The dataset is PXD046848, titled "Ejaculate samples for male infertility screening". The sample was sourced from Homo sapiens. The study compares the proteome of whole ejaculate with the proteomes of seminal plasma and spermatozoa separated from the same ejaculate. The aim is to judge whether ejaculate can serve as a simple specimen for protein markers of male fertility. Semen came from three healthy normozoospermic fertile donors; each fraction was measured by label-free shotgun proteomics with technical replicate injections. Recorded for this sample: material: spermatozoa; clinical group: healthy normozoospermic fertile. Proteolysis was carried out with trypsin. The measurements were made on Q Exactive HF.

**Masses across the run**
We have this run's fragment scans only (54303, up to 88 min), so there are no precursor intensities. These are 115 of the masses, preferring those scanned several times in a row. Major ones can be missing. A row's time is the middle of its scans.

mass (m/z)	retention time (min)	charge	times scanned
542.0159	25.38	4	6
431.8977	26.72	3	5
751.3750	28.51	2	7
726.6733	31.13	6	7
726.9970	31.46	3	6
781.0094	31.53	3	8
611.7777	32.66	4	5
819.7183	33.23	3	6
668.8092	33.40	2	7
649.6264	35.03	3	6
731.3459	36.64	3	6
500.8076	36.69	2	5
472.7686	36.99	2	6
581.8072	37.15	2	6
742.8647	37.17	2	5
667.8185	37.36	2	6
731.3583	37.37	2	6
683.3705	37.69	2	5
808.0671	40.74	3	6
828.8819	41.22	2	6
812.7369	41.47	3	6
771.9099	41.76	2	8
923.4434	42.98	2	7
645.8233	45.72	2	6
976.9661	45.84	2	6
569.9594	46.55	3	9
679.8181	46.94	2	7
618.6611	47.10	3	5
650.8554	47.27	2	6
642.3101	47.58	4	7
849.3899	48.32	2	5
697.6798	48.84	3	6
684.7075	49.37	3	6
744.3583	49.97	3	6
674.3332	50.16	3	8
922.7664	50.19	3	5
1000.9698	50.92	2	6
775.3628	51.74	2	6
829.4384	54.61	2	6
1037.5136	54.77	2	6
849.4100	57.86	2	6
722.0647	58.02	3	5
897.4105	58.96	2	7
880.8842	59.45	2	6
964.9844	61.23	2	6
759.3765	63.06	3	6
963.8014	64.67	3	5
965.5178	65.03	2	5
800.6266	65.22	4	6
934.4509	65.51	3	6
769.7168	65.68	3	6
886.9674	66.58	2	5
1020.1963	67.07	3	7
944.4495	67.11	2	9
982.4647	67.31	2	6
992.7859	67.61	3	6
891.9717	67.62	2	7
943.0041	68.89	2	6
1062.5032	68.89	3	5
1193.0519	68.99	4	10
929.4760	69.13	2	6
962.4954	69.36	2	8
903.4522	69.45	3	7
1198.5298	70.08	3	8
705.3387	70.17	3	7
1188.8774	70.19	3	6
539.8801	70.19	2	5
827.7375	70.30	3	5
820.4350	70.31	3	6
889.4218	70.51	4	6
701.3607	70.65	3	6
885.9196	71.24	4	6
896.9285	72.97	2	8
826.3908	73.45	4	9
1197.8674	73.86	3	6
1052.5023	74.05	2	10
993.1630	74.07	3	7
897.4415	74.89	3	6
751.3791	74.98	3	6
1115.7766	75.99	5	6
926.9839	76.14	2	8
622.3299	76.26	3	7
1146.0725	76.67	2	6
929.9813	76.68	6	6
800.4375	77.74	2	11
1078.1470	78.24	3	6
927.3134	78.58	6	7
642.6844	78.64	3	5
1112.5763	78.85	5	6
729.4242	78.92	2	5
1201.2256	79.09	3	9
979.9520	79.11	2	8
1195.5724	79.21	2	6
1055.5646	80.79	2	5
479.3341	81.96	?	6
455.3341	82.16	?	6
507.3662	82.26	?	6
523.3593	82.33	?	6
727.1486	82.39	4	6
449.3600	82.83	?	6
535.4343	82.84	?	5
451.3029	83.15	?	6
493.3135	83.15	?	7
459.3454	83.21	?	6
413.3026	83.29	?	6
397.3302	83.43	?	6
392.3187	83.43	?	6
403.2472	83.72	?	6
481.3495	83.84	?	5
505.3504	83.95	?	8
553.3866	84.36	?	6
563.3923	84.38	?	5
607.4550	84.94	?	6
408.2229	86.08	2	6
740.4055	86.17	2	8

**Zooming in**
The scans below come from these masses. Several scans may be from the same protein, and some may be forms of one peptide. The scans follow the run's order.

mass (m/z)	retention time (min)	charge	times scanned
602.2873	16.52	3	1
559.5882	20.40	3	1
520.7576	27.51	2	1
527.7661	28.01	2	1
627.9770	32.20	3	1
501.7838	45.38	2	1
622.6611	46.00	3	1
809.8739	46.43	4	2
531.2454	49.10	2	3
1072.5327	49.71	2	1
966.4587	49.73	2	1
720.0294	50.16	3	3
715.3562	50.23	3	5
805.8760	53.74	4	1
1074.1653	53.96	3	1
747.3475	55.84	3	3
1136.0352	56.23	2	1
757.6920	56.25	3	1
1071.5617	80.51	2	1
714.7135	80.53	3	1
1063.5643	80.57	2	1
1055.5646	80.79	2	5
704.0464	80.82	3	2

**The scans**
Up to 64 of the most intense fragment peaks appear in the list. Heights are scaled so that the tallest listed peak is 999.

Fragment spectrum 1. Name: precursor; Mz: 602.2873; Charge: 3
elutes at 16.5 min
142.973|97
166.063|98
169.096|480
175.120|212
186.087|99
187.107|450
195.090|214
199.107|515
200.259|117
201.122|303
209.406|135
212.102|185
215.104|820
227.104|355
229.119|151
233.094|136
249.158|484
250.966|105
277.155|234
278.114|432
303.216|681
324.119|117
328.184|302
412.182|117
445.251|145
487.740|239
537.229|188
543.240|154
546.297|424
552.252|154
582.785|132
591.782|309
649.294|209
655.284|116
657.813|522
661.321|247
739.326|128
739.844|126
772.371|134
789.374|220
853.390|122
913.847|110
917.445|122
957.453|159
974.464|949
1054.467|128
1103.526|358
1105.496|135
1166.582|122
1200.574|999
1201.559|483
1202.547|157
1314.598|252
Labelled peaks: 303.216 y2 +RK | 546.297 y4 +QD | 661.321 y5 +D | 789.374 y6 +Q | 917.445 y7 +Q | 974.464 y8 +G | 487.740 y8 2+ | 1103.526 y9 +E | 552.252 y9 2+ | 1200.574 y10 +P | 1314.598 y11 +N | 657.813 y11 2+ | 739.326 y12 2+ +Y | 853.390 y14 2+ +DL | 215.104 b2 +VD | 328.184 b3 +L | 772.371 y6-NH3 | 957.453 y8-NH3 | 591.782 y10-H2O 2+ | 649.294 y11-NH3 2+ | 187.107 a2 | 186.087 int GQ | 199.107 int PE-CO | 201.122 int DL-CO | 212.102 int NP | 227.104 int PE | 229.119 int DL | 249.158 int LY-CO | 277.155 int LY | 278.114 int YN | 412.182 int PEGQ
Candidate sequences:
1. VDLYNPEGQQDQDRK: 99%
From: A-kinase anchor protein 4 (AKAP4, Q5JQC9)

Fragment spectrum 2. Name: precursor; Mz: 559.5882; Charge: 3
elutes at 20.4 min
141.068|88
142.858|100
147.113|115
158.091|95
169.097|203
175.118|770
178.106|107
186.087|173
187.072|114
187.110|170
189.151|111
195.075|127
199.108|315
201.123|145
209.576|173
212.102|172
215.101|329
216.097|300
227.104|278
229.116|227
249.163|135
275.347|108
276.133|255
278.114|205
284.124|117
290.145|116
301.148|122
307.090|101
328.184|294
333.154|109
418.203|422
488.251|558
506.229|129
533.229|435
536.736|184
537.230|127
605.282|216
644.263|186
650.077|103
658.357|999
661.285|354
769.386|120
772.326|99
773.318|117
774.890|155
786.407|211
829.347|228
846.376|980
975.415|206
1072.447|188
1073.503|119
Compared with scan 1, this peptide measures about 128.10 Da lighter. Recurring here: that scan's b2 and b3. Moved by the same mass: scan 1's y2 to 175.118 (y1 here), y4 to 418.203 (y3 here), y5 to 533.229 (y4 here), y6 to 661.285 (y5 here), y8 to 846.376 (y7 here).
Labelled peaks: 175.118 y1 +R | 290.145 y2 +D | 418.203 y3 +Q | 533.229 y4 +D | 661.285 y5 +Q | 846.376 y7 +GQ | 975.415 y8 +E | 1072.447 y9 +P | 536.736 y9 2+ | 215.101 b2 +VD | 328.184 b3 +L | 605.282 b5 +YN | 158.091 y1-NH3 | 644.263 y5-NH3 | 772.326 y6-NH3 | 829.347 y7-NH3 | 187.110 a2 | 186.087 int GQ | 187.072 int EG | 201.123 int DL-CO | 212.102 int NP | 229.116 int DL | 278.114 int YN | 284.124 int PEG | 488.251 int LYNP
Candidate sequences:
1. VDLYNPEGQQDQDR: 99%
From: A-kinase anchor protein 4 (AKAP4, Q5JQC9)

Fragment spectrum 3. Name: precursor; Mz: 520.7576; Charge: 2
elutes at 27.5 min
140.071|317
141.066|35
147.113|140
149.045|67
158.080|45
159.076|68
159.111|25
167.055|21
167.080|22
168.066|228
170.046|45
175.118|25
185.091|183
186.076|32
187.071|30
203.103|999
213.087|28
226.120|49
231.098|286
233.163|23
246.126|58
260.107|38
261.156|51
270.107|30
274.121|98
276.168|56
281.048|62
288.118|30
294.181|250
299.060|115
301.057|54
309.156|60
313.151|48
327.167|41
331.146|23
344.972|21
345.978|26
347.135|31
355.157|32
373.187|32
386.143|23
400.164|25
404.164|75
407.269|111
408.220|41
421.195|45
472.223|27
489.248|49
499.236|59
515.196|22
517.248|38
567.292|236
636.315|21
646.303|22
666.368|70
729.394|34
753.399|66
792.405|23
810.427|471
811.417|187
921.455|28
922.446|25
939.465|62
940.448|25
Labelled peaks: 147.113 y1 +K | 294.181 y2 +F | 407.269 y3 +L | 567.292 y4 +C[+57.0215] | 666.368 y5 +V | 753.399 y6 +S | 810.427 y7 +G | 939.465 y8 +E | 231.098 b2 +TE | 288.118 b3 +G | 792.405 y7-H2O | 921.455 y8-H2O | 922.446 y8-NH3 | 213.087 b2-H2O | 270.107 b3-H2O | 203.103 a2 | 159.076 int EG-CO | 187.071 int EG | 246.126 int C[+57.0215]L-CO | 260.107 int VC[+57.0215] | 274.121 int C[+57.0215]L | 404.164 int GSVC[+57.0215] | 421.195 int C[+57.0215]LF
Candidate sequences:
1. TEGSVC[+57.0215]LFK: 99%
From: A-kinase anchor protein 4 (AKAP4, Q5JQC9)

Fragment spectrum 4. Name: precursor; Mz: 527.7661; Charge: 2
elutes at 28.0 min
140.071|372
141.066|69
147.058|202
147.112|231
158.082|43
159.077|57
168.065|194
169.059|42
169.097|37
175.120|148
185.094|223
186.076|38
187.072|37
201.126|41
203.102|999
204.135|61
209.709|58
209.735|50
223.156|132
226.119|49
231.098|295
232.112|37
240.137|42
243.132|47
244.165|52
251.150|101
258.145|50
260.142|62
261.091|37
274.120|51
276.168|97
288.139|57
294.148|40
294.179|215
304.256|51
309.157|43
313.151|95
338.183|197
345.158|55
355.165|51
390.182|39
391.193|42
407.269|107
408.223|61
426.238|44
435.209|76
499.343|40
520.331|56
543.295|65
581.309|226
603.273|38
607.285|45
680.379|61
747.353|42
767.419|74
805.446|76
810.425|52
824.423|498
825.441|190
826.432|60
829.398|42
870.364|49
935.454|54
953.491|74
Compared with scan 3, this peptide measures about 14.02 Da heavier. The peaks in common include scan 3's b2, y1, y2 and y3. Shifted by that mass: that scan's y4 to 581.309, y5 to 680.379, y6 to 767.419, y8 to 953.491.
Labelled peaks: 147.112 y1 +K | 294.179 y2 +F | 407.269 y3 +L | 581.309 y4 +C[+71.0371] | 680.379 y5 +V | 767.419 y6 +S | 824.423 y7 +G | 953.491 y8 +E | 231.098 b2 +TE | 276.168 y2-H2O | 935.454 y8-H2O | 203.102 a2 | 159.077 int EG-CO | 169.059 int EG-H2O | 187.072 int EG | 260.142 int C[+71.0371]L-CO | 274.120 int VC[+71.0371] | 288.139 int C[+71.0371]L | 435.209 int C[+71.0371]LF
Candidate sequences:
1. TEGSVC[+71.0371]LFK: 90%
From: A-kinase anchor protein 4 (AKAP4, Q5JQC9)

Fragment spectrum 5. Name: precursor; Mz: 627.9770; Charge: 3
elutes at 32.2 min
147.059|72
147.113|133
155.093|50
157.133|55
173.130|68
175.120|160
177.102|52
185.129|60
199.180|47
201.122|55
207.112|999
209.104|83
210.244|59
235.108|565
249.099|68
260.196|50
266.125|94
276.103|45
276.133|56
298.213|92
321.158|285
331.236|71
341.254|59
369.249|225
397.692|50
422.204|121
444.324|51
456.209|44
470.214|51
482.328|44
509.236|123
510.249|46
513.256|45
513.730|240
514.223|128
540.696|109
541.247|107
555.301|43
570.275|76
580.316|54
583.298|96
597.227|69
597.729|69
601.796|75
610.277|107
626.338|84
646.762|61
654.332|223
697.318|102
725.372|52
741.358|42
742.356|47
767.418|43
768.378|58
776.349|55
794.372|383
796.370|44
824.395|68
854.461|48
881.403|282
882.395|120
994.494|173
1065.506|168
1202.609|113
Labelled peaks: 147.113 y1 +K | 321.158 y2 +C[+71.0371] | 422.204 y3 +T | 509.236 y4 +S | 610.277 y5 +T | 697.318 y6 +S | 794.372 y7 +P | 397.692 y7 2+ | 881.403 y8 +S | 994.494 y9 +L | 1065.506 y10 +A | 601.796 y11 2+ +H | 235.108 b2 +YA | 776.349 y7-H2O | 207.112 a2 | 157.133 int AL-CO | 173.130 int LS-CO | 185.129 int AL | 201.122 int LS | 209.104 int HA | 266.125 int QH | 276.103 int TC[+71.0371] | 276.133 int FQ | 470.214 int GFQH
Candidate sequences:
1. YALGFQHALSPSTSTC[+71.0371]K: 90%
From: A-kinase anchor protein 4 (AKAP4, Q5JQC9)

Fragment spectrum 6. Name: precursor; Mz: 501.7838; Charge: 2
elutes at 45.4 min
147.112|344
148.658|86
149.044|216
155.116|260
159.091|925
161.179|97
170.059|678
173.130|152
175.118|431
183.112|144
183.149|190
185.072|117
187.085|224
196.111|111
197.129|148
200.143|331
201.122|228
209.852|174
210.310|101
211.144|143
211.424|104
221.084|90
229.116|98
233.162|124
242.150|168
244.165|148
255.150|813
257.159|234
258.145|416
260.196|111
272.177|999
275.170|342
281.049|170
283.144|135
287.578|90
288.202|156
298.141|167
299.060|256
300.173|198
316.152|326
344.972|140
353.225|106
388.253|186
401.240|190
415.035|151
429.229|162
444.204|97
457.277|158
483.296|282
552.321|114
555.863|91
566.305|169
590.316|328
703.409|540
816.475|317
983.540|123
Labelled peaks: 147.112 y1 +K | 275.170 y2 +Q | 388.253 y3 +L | 590.316 y5 +SD | 703.409 y6 +L | 816.475 y7 +L | 300.173 b2 +WL | 257.159 y2-H2O | 258.145 y2-NH3 | 272.177 a2 | 298.141 int LSD-H2O | 316.152 int LSD | 444.204 int SDLQ | 159.091 imm. W
Candidate sequences:
1. WLLSDLQK: 99%
From: A-kinase anchor protein 4 (AKAP4, Q5JQC9)

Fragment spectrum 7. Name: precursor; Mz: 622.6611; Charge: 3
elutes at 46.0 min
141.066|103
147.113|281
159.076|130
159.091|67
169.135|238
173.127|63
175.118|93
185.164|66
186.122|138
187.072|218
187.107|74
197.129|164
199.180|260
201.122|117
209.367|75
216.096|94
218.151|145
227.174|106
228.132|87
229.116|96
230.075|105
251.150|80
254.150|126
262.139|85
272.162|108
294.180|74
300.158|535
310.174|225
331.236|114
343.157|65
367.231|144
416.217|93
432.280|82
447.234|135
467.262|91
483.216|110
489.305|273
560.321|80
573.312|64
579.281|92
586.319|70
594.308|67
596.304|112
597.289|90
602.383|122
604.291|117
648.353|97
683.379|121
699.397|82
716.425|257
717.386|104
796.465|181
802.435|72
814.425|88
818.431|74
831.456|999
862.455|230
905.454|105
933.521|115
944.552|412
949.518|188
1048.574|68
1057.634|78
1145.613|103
Labelled peaks: 147.113 y1 +K | 262.139 y2 +D | 604.291 y5 +NVE | 717.386 y6 +L | 818.431 y7 +T | 905.454 y8 +S | 251.150 b4 2+ | 648.353 b5 +F | 862.455 b7 +VD
Candidate sequences:
1. KVIC[+57.0215]FVDVSTLNVEDK: 90%
From: A-kinase anchor protein 4 (AKAP4, Q5JQC9)

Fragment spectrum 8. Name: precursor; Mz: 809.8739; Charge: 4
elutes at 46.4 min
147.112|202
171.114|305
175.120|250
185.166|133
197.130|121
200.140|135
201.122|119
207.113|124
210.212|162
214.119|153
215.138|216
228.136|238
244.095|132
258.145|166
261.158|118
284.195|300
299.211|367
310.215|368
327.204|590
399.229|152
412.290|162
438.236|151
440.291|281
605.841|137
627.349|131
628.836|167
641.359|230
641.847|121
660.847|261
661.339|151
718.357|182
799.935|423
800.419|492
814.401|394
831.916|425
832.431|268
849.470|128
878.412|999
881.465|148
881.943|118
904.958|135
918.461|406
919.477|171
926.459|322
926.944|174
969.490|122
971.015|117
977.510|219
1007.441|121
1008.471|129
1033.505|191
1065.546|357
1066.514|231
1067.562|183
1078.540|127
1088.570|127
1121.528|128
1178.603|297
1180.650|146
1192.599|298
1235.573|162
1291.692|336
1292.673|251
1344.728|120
Labelled peaks: 175.120 y1 +R | 627.349 y5 | 660.847 y10 2+ | 718.357 y11 2+ +D | 831.916 y13 2+ +NI | 881.465 y14 2+ +V
Candidate sequences:
1. ASSENC[+57.0215]YSVYADQVNIDYLM[+15.9949]NRPQNLR: 60%
From: A-kinase anchor protein 4 (AKAP4, Q5JQC9), if the peptide is right

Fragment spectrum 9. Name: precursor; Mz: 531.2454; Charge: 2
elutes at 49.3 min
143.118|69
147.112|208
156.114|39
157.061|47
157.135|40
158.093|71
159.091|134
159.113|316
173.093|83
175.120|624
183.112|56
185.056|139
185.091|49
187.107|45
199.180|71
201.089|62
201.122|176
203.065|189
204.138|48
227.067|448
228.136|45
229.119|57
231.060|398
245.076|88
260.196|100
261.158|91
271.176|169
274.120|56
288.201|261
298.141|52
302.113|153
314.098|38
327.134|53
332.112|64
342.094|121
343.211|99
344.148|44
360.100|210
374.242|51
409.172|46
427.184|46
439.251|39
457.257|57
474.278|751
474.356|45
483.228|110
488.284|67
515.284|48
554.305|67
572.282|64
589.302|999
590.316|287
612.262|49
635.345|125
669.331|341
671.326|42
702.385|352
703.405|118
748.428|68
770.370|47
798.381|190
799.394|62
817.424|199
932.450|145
Labelled peaks: 175.120 y1 +R | 288.201 y2 +L | 474.278 y3 +W | 589.302 y4 +D | 702.385 y5 +I | 817.424 y6 +D | 932.450 y7 +D | 245.076 b2 +[+42.0106]-SD | 360.100 b3 +D | 158.093 y1-NH3 | 271.176 y2-NH3 | 457.257 y3-NH3 | 572.282 y4-NH3 | 799.394 y6-H2O | 227.067 b2-H2O | 342.094 b3-H2O | 332.112 a3 | 203.065 int DD-CO | 231.060 int DD | 302.113 int DW | 159.091 imm. W
Candidate sequences:
1. [+42.0106]-SDDIDWLR: 90%
From: A-kinase anchor protein 4 (AKAP4, Q5JQC9)

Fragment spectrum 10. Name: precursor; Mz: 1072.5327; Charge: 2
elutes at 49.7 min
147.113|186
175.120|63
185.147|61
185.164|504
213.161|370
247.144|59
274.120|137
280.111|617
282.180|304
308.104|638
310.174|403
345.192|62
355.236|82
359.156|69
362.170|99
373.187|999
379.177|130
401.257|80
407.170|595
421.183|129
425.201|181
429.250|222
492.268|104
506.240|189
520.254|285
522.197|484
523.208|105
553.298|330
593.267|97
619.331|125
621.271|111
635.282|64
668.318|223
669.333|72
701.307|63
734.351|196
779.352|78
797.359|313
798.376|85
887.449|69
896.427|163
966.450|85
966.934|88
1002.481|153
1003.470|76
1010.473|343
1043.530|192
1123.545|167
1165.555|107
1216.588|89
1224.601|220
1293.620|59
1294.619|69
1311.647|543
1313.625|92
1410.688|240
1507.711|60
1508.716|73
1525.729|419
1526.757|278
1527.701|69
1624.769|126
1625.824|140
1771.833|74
Labelled peaks: 147.113 y1 +K | 310.174 y2 +Y | 425.201 y3 +D | 553.298 y4 +K | 668.318 y5 +D | 797.359 y6 +E | 896.427 y7 +V | 1010.473 y8 +N | 1123.545 y9 +L | 1224.601 y10 +T | 1311.647 y11 +S | 1410.688 y12 +V | 1525.729 y13 +D | 1624.769 y14 +V | 1771.833 y15 +F | 966.450 y16 2+ +C[+57.0215] | 213.161 b2 +VI | 373.187 b3 +C[+57.0215] | 520.254 b4 +F | 619.331 b5 +V | 734.351 b6 +D | 779.352 y6-H2O | 1293.620 y11-H2O | 1294.619 y11-NH3 | 1507.711 y13-H2O | 1508.716 y13-NH3 | 1003.470 b9-H2O | 185.164 a2 | 345.192 a3 | 247.144 int FV | 274.120 int IC[+57.0215] | 280.111 int C[+57.0215]F-CO | 308.104 int C[+57.0215]F | 359.156 int DKD | 362.170 int FVD | 407.170 int C[+57.0215]FV | 522.197 int C[+57.0215]FVD
Candidate sequences:
1. VIC[+57.0215]FVDVSTLNVEDKDYK: 99%
From: A-kinase anchor protein 4 (AKAP4, Q5JQC9)

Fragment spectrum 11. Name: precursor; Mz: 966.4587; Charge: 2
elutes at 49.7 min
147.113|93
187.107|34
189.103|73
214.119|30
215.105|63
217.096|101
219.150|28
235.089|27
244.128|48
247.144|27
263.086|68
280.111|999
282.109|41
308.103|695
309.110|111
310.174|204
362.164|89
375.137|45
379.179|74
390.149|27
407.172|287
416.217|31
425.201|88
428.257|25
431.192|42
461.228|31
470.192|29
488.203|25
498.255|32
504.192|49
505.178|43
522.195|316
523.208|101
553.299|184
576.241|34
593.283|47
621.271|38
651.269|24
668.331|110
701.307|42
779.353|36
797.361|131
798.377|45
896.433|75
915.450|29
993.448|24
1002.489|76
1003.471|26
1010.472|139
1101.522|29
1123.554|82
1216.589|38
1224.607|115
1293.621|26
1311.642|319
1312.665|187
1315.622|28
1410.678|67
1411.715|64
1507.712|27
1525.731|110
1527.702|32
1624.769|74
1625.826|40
Against scan 10, this peptide measures about 212.15 Da lighter. Recurring here: scan 10's y5, y6, y7, y8, y9, y10, y11 and y13. Shifted by that mass: that scan's b4 to 308.103 (b2 here), b5 to 407.172 (b3 here), b6 to 522.195 (b4 here).
Labelled peaks: 147.113 y1 +K | 310.174 y2 +Y | 425.201 y3 +D | 553.299 y4 +K | 668.331 y5 +D | 797.361 y6 +E | 896.433 y7 +V | 1010.472 y8 +N | 1123.554 y9 +L | 1224.607 y10 +T | 1311.642 y11 +S | 1525.731 y13 +DV | 308.103 b2 +C[+57.0215]F | 407.172 b3 +V | 522.195 b4 +D | 621.271 b5 +V | 1507.712 b13 | 779.353 y6-H2O | 993.448 y8-NH3 | 1293.621 y11-H2O | 504.192 b4-H2O | 280.111 a2 | 379.179 a3 | 187.107 int VS | 214.119 int NV | 219.150 int FV-CO | 244.128 int DK | 247.144 int FV
Candidate sequences:
1. C[+57.0215]FVDVSTLNVEDKDYK: 99%
From: A-kinase anchor protein 4 (AKAP4, Q5JQC9)

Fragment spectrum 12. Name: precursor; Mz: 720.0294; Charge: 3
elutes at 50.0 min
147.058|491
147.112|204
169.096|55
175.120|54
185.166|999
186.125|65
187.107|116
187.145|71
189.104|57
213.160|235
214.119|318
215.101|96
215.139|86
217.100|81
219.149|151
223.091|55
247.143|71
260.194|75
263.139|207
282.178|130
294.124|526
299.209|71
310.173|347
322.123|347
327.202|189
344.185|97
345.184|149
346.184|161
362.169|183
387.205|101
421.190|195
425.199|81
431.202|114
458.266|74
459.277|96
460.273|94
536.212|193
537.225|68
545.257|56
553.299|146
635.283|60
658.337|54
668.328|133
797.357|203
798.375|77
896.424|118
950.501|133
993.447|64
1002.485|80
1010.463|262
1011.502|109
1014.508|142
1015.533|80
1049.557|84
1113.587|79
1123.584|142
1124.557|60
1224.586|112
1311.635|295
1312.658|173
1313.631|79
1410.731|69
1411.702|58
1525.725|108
Relative to scan 10, this peptide measures about 14.02 Da heavier. The peaks in common include that scan's y3, y4, y5, y6, y7, y8, y11 and y13. Shifted by that mass: scan 10's b3 to 387.205.
Labelled peaks: 147.112 y1 +K | 310.173 y2 +Y | 425.199 y3 +D | 553.299 y4 +K | 668.328 y5 +D | 797.357 y6 +E | 896.424 y7 +V | 1010.463 y8 +N | 1123.584 y9 +L | 1311.635 y11 +ST | 1410.731 y12 +V | 1525.725 y13 +D | 213.160 b2 +VI | 387.205 b3 +C[+71.0371] | 993.447 y8-NH3 | 185.166 a2 | 327.202 int LNV | 362.169 int FVD | 421.190 int C[+71.0371]FV | 536.212 int C[+71.0371]FVD
Candidate sequences:
1. VIC[+71.0371]FVDVSTLNVEDKDYK: 90%
From: A-kinase anchor protein 4 (AKAP4, Q5JQC9)

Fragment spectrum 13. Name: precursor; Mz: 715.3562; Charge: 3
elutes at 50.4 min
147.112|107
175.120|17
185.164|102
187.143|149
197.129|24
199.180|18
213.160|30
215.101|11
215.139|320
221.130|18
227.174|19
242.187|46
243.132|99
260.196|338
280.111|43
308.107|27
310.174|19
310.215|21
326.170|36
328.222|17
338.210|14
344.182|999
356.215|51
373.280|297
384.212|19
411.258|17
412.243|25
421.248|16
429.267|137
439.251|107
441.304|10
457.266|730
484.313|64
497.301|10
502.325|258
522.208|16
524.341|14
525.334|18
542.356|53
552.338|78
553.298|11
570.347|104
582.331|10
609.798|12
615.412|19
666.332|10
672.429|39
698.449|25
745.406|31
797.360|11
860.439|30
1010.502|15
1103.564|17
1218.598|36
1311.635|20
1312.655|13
The same neutral mass as scan 10, at another charge. Shared peaks include scan 10's b2, y1, y2, y4, y6 and y11.
Labelled peaks: 147.112 y1 +K | 310.174 y2 +Y | 553.298 y4 +KD | 797.360 y6 +ED | 1311.635 y11 | 213.160 b2 +VI | 860.439 b15 2+ | 185.164 a2
Candidate sequences:
1. VIC[+57.0215]FVDVSTLNVEDKDYK: 90%
From: A-kinase anchor protein 4 (AKAP4, Q5JQC9)

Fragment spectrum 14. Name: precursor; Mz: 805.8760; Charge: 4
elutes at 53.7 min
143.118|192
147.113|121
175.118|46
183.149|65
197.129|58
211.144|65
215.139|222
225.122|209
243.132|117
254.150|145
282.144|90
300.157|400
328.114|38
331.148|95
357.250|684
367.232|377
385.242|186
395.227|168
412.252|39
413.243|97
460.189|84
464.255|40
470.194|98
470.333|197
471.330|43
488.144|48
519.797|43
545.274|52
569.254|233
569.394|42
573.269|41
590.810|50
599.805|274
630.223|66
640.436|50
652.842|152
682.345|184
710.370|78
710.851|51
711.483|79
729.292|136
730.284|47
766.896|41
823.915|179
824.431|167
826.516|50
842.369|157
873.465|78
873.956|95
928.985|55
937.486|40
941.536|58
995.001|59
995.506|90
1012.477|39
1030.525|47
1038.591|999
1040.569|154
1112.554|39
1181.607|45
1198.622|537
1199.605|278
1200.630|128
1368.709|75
Labelled peaks: 175.118 y1 +R | 652.842 y10 2+ | 710.370 y11 2+ +D | 766.896 y12 2+ +I | 823.915 y13 2+ +N | 873.465 y14 2+ +V | 937.486 y15 2+ +Q | 995.001 y16 2+ +D | 1030.525 y17 2+ +A | 928.985 y15-NH3 2+ | 995.506 y16 2+ isotope
Candidate sequences:
1. ASSENC[+57.0215]YSVYADQVNIDYLMNRPQNLR: 90%
From: A-kinase anchor protein 4 (AKAP4, Q5JQC9)
Another precursor seems to contribute: ELGIC[+57.0215]PDDAAVIPIK (2+, m/z 805.93): 147.113 y1 | 243.132 b2 | 300.157 b3 | 357.250 y3 | 470.333 y4 | 573.269 b5 | 640.436 y6 | 1368.709 y13

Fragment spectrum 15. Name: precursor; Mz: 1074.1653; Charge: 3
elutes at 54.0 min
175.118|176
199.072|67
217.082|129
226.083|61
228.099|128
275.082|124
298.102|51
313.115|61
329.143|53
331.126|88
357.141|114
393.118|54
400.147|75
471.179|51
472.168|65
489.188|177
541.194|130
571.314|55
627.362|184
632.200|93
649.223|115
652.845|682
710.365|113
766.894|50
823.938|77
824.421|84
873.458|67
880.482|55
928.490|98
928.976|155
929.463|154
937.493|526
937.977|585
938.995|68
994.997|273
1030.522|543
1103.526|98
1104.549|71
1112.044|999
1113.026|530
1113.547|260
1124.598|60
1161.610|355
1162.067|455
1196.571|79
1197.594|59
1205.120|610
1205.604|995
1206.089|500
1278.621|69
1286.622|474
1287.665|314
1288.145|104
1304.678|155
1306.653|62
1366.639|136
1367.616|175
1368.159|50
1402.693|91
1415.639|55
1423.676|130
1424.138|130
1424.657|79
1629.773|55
The same neutral mass as scan 14, at another charge and at about the same time. Shared peaks include that scan's y1, y10 2+, y11 2+, y12 2+, y14 2+, y15 2+, y16 2+ and y17 2+.
Labelled peaks: 175.118 y1 +R | 627.362 y5 | 571.314 y9 2+ | 1304.678 y10 +Y | 652.845 y10 2+ | 710.365 y11 2+ +D | 766.894 y12 2+ +I | 823.938 y13 2+ +N | 873.458 y14 2+ +V | 937.493 y15 2+ +Q | 994.997 y16 2+ +D | 1030.522 y17 2+ +A | 1112.044 y18 2+ +Y | 1205.120 y20 2+ +SV | 1286.622 y21 2+ +Y | 1366.639 y22 2+ +C[+57.0215] | 1423.676 y23 2+ +N | 489.188 b5 | 649.223 b6 +C[+57.0215] | 880.482 y7-NH3 | 1124.598 y9-NH3 | 1287.665 y10-NH3 | 1402.693 y11-NH3 | 928.490 y15-H2O 2+ | 928.976 y15-NH3 2+ | 1103.526 y18-NH3 2+ | 1196.571 y20-NH3 2+ | 228.099 b3-H2O | 357.141 b4-H2O | 471.179 b5-H2O | 472.168 b5-NH3 | 632.200 b6-NH3 | 199.072 int SE-H2O | 217.082 int SE | 275.082 int NC[+57.0215] | 313.115 int SEN-H2O | 331.126 int SEN
Candidate sequences:
1. ASSENC[+57.0215]YSVYADQVNIDYLMNRPQNLR: 99%
From: A-kinase anchor protein 4 (AKAP4, Q5JQC9)

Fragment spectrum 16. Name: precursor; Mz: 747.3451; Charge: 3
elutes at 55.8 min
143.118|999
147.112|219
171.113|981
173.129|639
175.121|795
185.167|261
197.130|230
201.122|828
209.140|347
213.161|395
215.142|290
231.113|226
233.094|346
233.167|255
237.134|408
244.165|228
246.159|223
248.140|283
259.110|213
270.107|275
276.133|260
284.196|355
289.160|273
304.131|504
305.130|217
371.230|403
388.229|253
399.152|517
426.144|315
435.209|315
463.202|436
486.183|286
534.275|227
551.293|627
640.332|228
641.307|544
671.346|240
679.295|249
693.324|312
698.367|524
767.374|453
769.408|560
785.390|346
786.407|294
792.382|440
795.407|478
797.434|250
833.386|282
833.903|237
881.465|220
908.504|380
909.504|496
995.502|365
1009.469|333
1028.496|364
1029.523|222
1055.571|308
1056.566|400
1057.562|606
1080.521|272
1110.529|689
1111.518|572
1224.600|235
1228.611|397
Labelled peaks: no assignments
Candidate sequences: unknown

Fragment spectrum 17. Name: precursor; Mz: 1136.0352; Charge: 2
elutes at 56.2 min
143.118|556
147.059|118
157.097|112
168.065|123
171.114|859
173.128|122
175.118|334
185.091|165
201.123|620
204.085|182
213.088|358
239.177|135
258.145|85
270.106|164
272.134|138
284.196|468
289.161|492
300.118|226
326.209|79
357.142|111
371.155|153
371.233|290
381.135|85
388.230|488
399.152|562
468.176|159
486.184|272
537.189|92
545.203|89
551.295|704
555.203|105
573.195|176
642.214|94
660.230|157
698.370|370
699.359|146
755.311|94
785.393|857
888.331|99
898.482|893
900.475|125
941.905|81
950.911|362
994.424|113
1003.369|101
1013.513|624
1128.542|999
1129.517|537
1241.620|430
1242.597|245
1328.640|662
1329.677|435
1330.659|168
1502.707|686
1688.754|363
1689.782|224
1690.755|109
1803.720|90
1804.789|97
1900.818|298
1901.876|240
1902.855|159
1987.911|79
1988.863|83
Labelled peaks: 175.118 y1 +R | 289.161 y2 +N | 388.230 y3 +V | 551.295 y4 +Y | 698.370 y5 +F | 785.393 y6 +S | 898.482 y7 +L | 1013.513 y8 +D | 1128.542 y9 +D | 1241.620 y10 +I | 1328.640 y11 +S | 1502.707 y12 +C[+71.0371] | 1688.754 y14 +GE | 1900.818 y16 +PD | 950.911 y16 2+ | 994.424 y17 2+ +S | 171.114 b2 +AV | 284.196 b3 +I | 371.233 b4 +S | 272.134 y2-NH3 | 941.905 y16-H2O 2+ | 143.118 a2 | 157.097 int SP-CO | 173.128 int IS-CO | 185.091 int SP | 201.123 int IS | 213.088 int PD | 270.106 int PDG | 300.118 int SPD | 357.142 int SPDG | 399.152 int PDGE | 573.195 int PDGEC[+71.0371] | 660.230 int PDGEC[+71.0371]S
Candidate sequences:
1. AVISPDGEC[+71.0371]SIDDLSFYVNR: 90%
From: A-kinase anchor protein 4 (AKAP4, Q5JQC9)

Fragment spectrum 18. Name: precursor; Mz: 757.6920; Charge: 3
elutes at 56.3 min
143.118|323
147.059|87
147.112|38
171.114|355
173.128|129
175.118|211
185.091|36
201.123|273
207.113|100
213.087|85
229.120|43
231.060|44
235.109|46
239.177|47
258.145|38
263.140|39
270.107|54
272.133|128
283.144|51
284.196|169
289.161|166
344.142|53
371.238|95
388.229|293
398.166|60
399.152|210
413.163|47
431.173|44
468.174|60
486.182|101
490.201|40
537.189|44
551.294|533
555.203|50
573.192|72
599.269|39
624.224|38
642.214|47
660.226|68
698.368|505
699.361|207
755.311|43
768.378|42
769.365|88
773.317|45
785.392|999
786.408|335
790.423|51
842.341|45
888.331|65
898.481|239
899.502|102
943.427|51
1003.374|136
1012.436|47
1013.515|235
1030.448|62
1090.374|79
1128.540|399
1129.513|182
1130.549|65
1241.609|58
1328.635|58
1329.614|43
The same neutral mass as scan 17, in a different charge state and at about the same time. The peaks in common include scan 17's y4, y5, y6, y7, y8, y9, y10 and y11.
Labelled peaks: 175.118 y1 +R | 289.161 y2 +N | 388.229 y3 +V | 551.294 y4 +Y | 698.368 y5 +F | 785.392 y6 +S | 898.481 y7 +L | 1013.515 y8 +D | 1128.540 y9 +D | 1241.609 y10 +I | 1328.635 y11 +S | 171.114 b2 +AV | 284.196 b3 +I | 769.365 b8 | 943.427 b9 +C[+71.0371] | 1030.448 b10 +S | 272.133 y2-NH3 | 768.378 y6-NH3 | 1012.436 b10-H2O | 143.118 a2 | 173.128 int IS-CO | 185.091 int SP | 201.123 int IS | 207.113 int SF-CO | 213.087 int PD | 229.120 int ID | 231.060 int DD | 235.109 int SF | 263.140 int YV | 270.107 int PDG | 344.142 int IDD | 399.152 int PDGE | 431.173 int SIDD | 573.192 int PDGEC[+71.0371] | 660.226 int PDGEC[+71.0371]S
Candidate sequences:
1. AVISPDGEC[+71.0371]SIDDLSFYVNR: 90%
From: A-kinase anchor protein 4 (AKAP4, Q5JQC9)

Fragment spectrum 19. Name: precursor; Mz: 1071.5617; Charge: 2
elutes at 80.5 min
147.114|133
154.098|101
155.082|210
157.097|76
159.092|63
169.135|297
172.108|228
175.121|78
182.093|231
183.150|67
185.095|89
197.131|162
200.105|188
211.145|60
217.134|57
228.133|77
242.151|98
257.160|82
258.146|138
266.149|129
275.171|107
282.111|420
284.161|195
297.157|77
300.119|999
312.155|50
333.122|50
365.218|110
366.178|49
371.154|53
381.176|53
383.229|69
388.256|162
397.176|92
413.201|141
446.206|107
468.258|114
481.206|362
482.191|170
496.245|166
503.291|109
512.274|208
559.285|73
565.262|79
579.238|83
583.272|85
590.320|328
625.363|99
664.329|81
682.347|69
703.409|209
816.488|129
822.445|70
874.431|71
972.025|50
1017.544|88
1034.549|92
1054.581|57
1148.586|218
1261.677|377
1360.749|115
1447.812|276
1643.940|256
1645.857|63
Relative to scan 6, this peptide measures about 1139.56 Da heavier. Shared peaks include that scan's y1, y2, y3, y5, y6 and y7.
Labelled peaks: 147.114 y1 +K | 275.171 y2 +Q | 388.256 y3 +L | 503.291 y4 +D | 590.320 y5 +S | 703.409 y6 +L | 816.488 y7 +L | 1034.549 y8 +W[+31.9898] | 1148.586 y9 +N | 1261.677 y10 +L | 1360.749 y11 +V | 822.445 y14 2+ +PVS | 972.025 y17 2+ +PSD | 200.105 b2 +QA | 297.157 b3 +P | 257.160 y2-H2O | 258.146 y2-NH3 | 1017.544 y8-NH3 | 182.093 b2-H2O | 366.178 b4-H2O | 481.206 b5-H2O | 482.191 b5-NH3 | 579.238 b6-NH3 | 172.108 a2 | 169.135 int PV-CO | 197.131 int PV | 228.133 int LN | 242.151 int LQ | 266.149 int PVS-H2O | 282.111 int PSD-H2O | 284.161 int PVS | 300.119 int PSD | 312.155 int DPV | 333.122 int NW[+31.9898] | 383.229 int PVSV | 397.176 int PSDP | 446.206 int LNW[+31.9898] | 496.245 int PSDPV | 583.272 int PSDPVS | 159.092 imm. W
Candidate sequences:
1. QAPSDPVSVLNW[+31.9898]LLSDLQK: 90%
From: A-kinase anchor protein 4 (AKAP4, Q5JQC9)

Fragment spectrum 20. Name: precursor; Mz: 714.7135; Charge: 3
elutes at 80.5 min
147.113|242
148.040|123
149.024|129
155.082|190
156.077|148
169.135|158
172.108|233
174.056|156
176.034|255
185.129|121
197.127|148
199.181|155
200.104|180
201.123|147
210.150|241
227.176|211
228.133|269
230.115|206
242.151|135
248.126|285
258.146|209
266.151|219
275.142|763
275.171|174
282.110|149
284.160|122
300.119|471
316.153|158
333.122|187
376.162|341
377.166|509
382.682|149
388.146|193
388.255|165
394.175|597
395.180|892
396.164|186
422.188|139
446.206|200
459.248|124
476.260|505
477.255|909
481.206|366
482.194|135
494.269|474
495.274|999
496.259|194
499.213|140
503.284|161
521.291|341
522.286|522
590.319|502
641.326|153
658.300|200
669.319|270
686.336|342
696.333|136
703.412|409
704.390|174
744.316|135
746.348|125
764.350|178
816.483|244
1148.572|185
Same neutral mass as scan 19, at another charge and at about the same time. Shared peaks include that scan's y1, y2, y3, y4, y5, y6, y7 and y9.
Labelled peaks: 147.113 y1 +K | 275.171 y2 +Q | 388.255 y3 +L | 503.284 y4 +D | 590.319 y5 +S | 703.412 y6 +L | 816.483 y7 +L | 1148.572 y9 +NW[+31.9898] | 200.104 b2 +QA | 499.213 b5 +PSD | 258.146 y2-NH3 | 481.206 b5-H2O | 482.194 b5-NH3 | 764.350 b8-H2O | 172.108 a2 | 266.151 int PVS-H2O | 282.110 int PSD-H2O | 284.160 int PVS | 300.119 int PSD | 316.153 int LSD | 446.206 int LNW[+31.9898]
Candidate sequences:
1. QAPSDPVSVLNW[+31.9898]LLSDLQK: 85%
From: A-kinase anchor protein 4 (AKAP4, Q5JQC9)

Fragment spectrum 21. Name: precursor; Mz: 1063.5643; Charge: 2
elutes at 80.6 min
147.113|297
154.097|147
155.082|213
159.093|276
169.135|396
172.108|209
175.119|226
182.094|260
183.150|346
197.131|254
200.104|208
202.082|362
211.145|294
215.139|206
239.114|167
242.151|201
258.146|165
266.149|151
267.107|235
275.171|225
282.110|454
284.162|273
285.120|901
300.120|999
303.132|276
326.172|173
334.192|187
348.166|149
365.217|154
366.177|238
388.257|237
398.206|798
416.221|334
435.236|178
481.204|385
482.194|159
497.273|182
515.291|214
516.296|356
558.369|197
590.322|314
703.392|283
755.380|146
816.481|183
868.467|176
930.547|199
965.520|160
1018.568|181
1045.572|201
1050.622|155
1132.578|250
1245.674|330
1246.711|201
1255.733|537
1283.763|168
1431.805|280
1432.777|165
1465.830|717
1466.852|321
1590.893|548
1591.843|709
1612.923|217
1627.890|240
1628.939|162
Compared with scan 19, this peptide measures about 15.99 Da lighter. The peaks in common include scan 19's b2, y1, y2, y3, y5 and y7. Moved by the same mass: that scan's y8 to 1018.568, y9 to 1132.578, y10 to 1245.674.
Labelled peaks: 147.113 y1 +K | 275.171 y2 +Q | 388.257 y3 +L | 590.322 y5 +SD | 703.392 y6 +L | 816.481 y7 +L | 1018.568 y8 +W[+15.9949] | 1132.578 y9 +N | 1245.674 y10 +L | 1431.805 y12 +SV | 1627.890 y14 +PV | 200.104 b2 +QA | 258.146 y2-NH3 | 182.094 b2-H2O | 366.177 b4-H2O | 481.204 b5-H2O | 482.194 b5-NH3 | 172.108 a2 | 266.149 int PVS-H2O | 282.110 int PSD-H2O | 284.162 int PVS | 300.120 int PSD | 159.093 imm. W
Candidate sequences:
1. QAPSDPVSVLNW[+15.9949]LLSDLQK: 90%
From: A-kinase anchor protein 4 (AKAP4, Q5JQC9)

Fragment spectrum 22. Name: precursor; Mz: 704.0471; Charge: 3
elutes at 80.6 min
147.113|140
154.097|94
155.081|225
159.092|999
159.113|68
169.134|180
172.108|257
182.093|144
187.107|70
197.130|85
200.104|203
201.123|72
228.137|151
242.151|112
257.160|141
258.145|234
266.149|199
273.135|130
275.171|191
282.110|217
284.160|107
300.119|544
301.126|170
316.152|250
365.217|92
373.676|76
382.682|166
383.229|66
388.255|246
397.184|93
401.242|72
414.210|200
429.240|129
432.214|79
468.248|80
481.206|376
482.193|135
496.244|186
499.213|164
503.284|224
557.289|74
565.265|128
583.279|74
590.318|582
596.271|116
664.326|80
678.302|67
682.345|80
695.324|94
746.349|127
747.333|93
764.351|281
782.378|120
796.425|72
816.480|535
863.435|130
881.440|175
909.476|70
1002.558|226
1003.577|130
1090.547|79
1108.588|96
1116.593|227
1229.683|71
Compared with scan 21, this peptide measures about 15.99 Da lighter. Shared peaks include scan 21's b2, y1, y2, y3, y5 and y7. Shifted by that mass: that scan's y8 to 1002.558, y9 to 1116.593, y10 to 1229.683.
Labelled peaks: 147.113 y1 +K | 275.171 y2 +Q | 388.255 y3 +L | 503.284 y4 +D | 590.318 y5 +S | 816.480 y7 +LL | 1002.558 y8 +W | 1116.593 y9 +N | 1229.683 y10 +L | 200.104 b2 +QA | 499.213 b5 +PSD | 596.271 b6 +P | 695.324 b7 +V | 782.378 b8 +S | 881.440 b9 +V | 257.160 y2-H2O | 258.145 y2-NH3 | 182.093 b2-H2O | 481.206 b5-H2O | 482.193 b5-NH3 | 678.302 b7-NH3 | 764.351 b8-H2O | 863.435 b9-H2O | 1090.547 b11-H2O | 172.108 a2 | 159.113 int VS-CO | 169.134 int PV-CO | 187.107 int VS | 197.130 int PV | 201.123 int LS | 242.151 int LQ | 266.149 int PVS-H2O | 282.110 int PSD-H2O | 284.160 int PVS | 300.119 int PSD | 316.152 int LSD | 383.229 int PVSV | 414.210 int LNW | 159.092 imm. W
Candidate sequences:
1. QAPSDPVSVLNWLLSDLQK: 99%
From: A-kinase anchor protein 4 (AKAP4, Q5JQC9)

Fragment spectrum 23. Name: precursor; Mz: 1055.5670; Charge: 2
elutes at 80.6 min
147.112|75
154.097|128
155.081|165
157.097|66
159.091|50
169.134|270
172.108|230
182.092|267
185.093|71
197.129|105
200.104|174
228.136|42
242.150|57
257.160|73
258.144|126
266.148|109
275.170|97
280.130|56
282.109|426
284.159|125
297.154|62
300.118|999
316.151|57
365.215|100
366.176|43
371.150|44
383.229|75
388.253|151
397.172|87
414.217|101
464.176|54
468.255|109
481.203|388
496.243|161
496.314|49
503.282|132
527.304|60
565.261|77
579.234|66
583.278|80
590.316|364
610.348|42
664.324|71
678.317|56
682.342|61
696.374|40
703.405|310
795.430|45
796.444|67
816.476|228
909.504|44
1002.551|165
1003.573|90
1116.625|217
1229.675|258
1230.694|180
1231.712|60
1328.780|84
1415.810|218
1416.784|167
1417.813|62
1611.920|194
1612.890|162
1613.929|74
The same neutral mass as scan 22, at another charge and at about the same time. Shared peaks include that scan's y1, y2, y3, y4, y5, y7, y8 and y10.
Labelled peaks: 147.112 y1 +K | 275.170 y2 +Q | 388.253 y3 +L | 503.282 y4 +D | 590.316 y5 +S | 703.405 y6 +L | 816.476 y7 +L | 1002.551 y8 +W | 1116.625 y9 +N | 1229.675 y10 +L | 1328.780 y11 +V | 1415.810 y12 +S | 1611.920 y14 +PV | 200.104 b2 +QA | 297.154 b3 +P | 257.160 y2-H2O | 258.144 y2-NH3 | 182.092 b2-H2O | 280.130 b3-NH3 | 366.176 b4-H2O | 481.203 b5-H2O | 579.234 b6-NH3 | 678.317 b7-NH3 | 172.108 a2 | 157.097 int PS-CO | 169.134 int PV-CO | 185.093 int PS | 197.129 int PV | 228.136 int LN | 242.150 int LQ | 266.148 int PVS-H2O | 282.109 int PSD-H2O | 284.159 int PVS | 300.118 int PSD | 316.151 int LSD | 383.229 int PVSV | 397.172 int PSDP | 496.243 int PSDPV | 496.314 int PVSVL | 159.091 imm. W
Candidate sequences:
1. QAPSDPVSVLNWLLSDLQK: 99%
From: A-kinase anchor protein 4 (AKAP4, Q5JQC9)

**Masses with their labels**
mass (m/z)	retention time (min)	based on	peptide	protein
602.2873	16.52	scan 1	VDLYNPEGQQDQDRK	AKAP4
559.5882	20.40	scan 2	VDLYNPEGQQDQDR	AKAP4
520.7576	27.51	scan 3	TEGSVC[+57.0215]LFK	AKAP4
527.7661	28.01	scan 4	TEGSVC[+71.0371]LFK	AKAP4
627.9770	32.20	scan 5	YALGFQHALSPSTSTC[+71.0371]K	AKAP4
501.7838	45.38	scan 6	WLLSDLQK	AKAP4
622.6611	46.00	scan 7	KVIC[+57.0215]FVDVSTLNVEDK	AKAP4
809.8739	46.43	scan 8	ASSENC[+57.0215]YSVYADQVNIDYLM[+15.9949]NRPQNLR (uncertain)	AKAP4, if the peptide is right
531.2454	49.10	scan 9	[+42.0106]-SDDIDWLR	AKAP4
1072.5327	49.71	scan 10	VIC[+57.0215]FVDVSTLNVEDKDYK	AKAP4
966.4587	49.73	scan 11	C[+57.0215]FVDVSTLNVEDKDYK	AKAP4
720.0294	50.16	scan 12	VIC[+71.0371]FVDVSTLNVEDKDYK	AKAP4
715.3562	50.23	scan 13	VIC[+57.0215]FVDVSTLNVEDKDYK	AKAP4
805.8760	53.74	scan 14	ASSENC[+57.0215]YSVYADQVNIDYLMNRPQNLR	AKAP4
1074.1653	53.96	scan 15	ASSENC[+57.0215]YSVYADQVNIDYLMNRPQNLR	AKAP4
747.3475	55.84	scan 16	unassigned	-
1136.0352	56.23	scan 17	AVISPDGEC[+71.0371]SIDDLSFYVNR	AKAP4
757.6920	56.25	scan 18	AVISPDGEC[+71.0371]SIDDLSFYVNR	AKAP4
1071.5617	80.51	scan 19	QAPSDPVSVLNW[+31.9898]LLSDLQK	AKAP4
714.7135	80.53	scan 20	QAPSDPVSVLNW[+31.9898]LLSDLQK	AKAP4
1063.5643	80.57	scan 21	QAPSDPVSVLNW[+15.9949]LLSDLQK	AKAP4
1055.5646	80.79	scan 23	QAPSDPVSVLNWLLSDLQK	AKAP4
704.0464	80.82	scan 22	QAPSDPVSVLNWLLSDLQK	AKAP4

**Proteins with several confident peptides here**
- Scans 1, 2, 3, 4, 5, 6, 7, 9, 10, 11, 12, 13, 14, 15, 17, 18, 19, 20, 21, 22 and 23: 12 peptides of A-kinase anchor protein 4 (AKAP4, Q5JQC9). These scans cover residues 11-18, 26-58, 93-137, 150-176 and 204-223 of its 854 residues. Scan 8 may belong here too.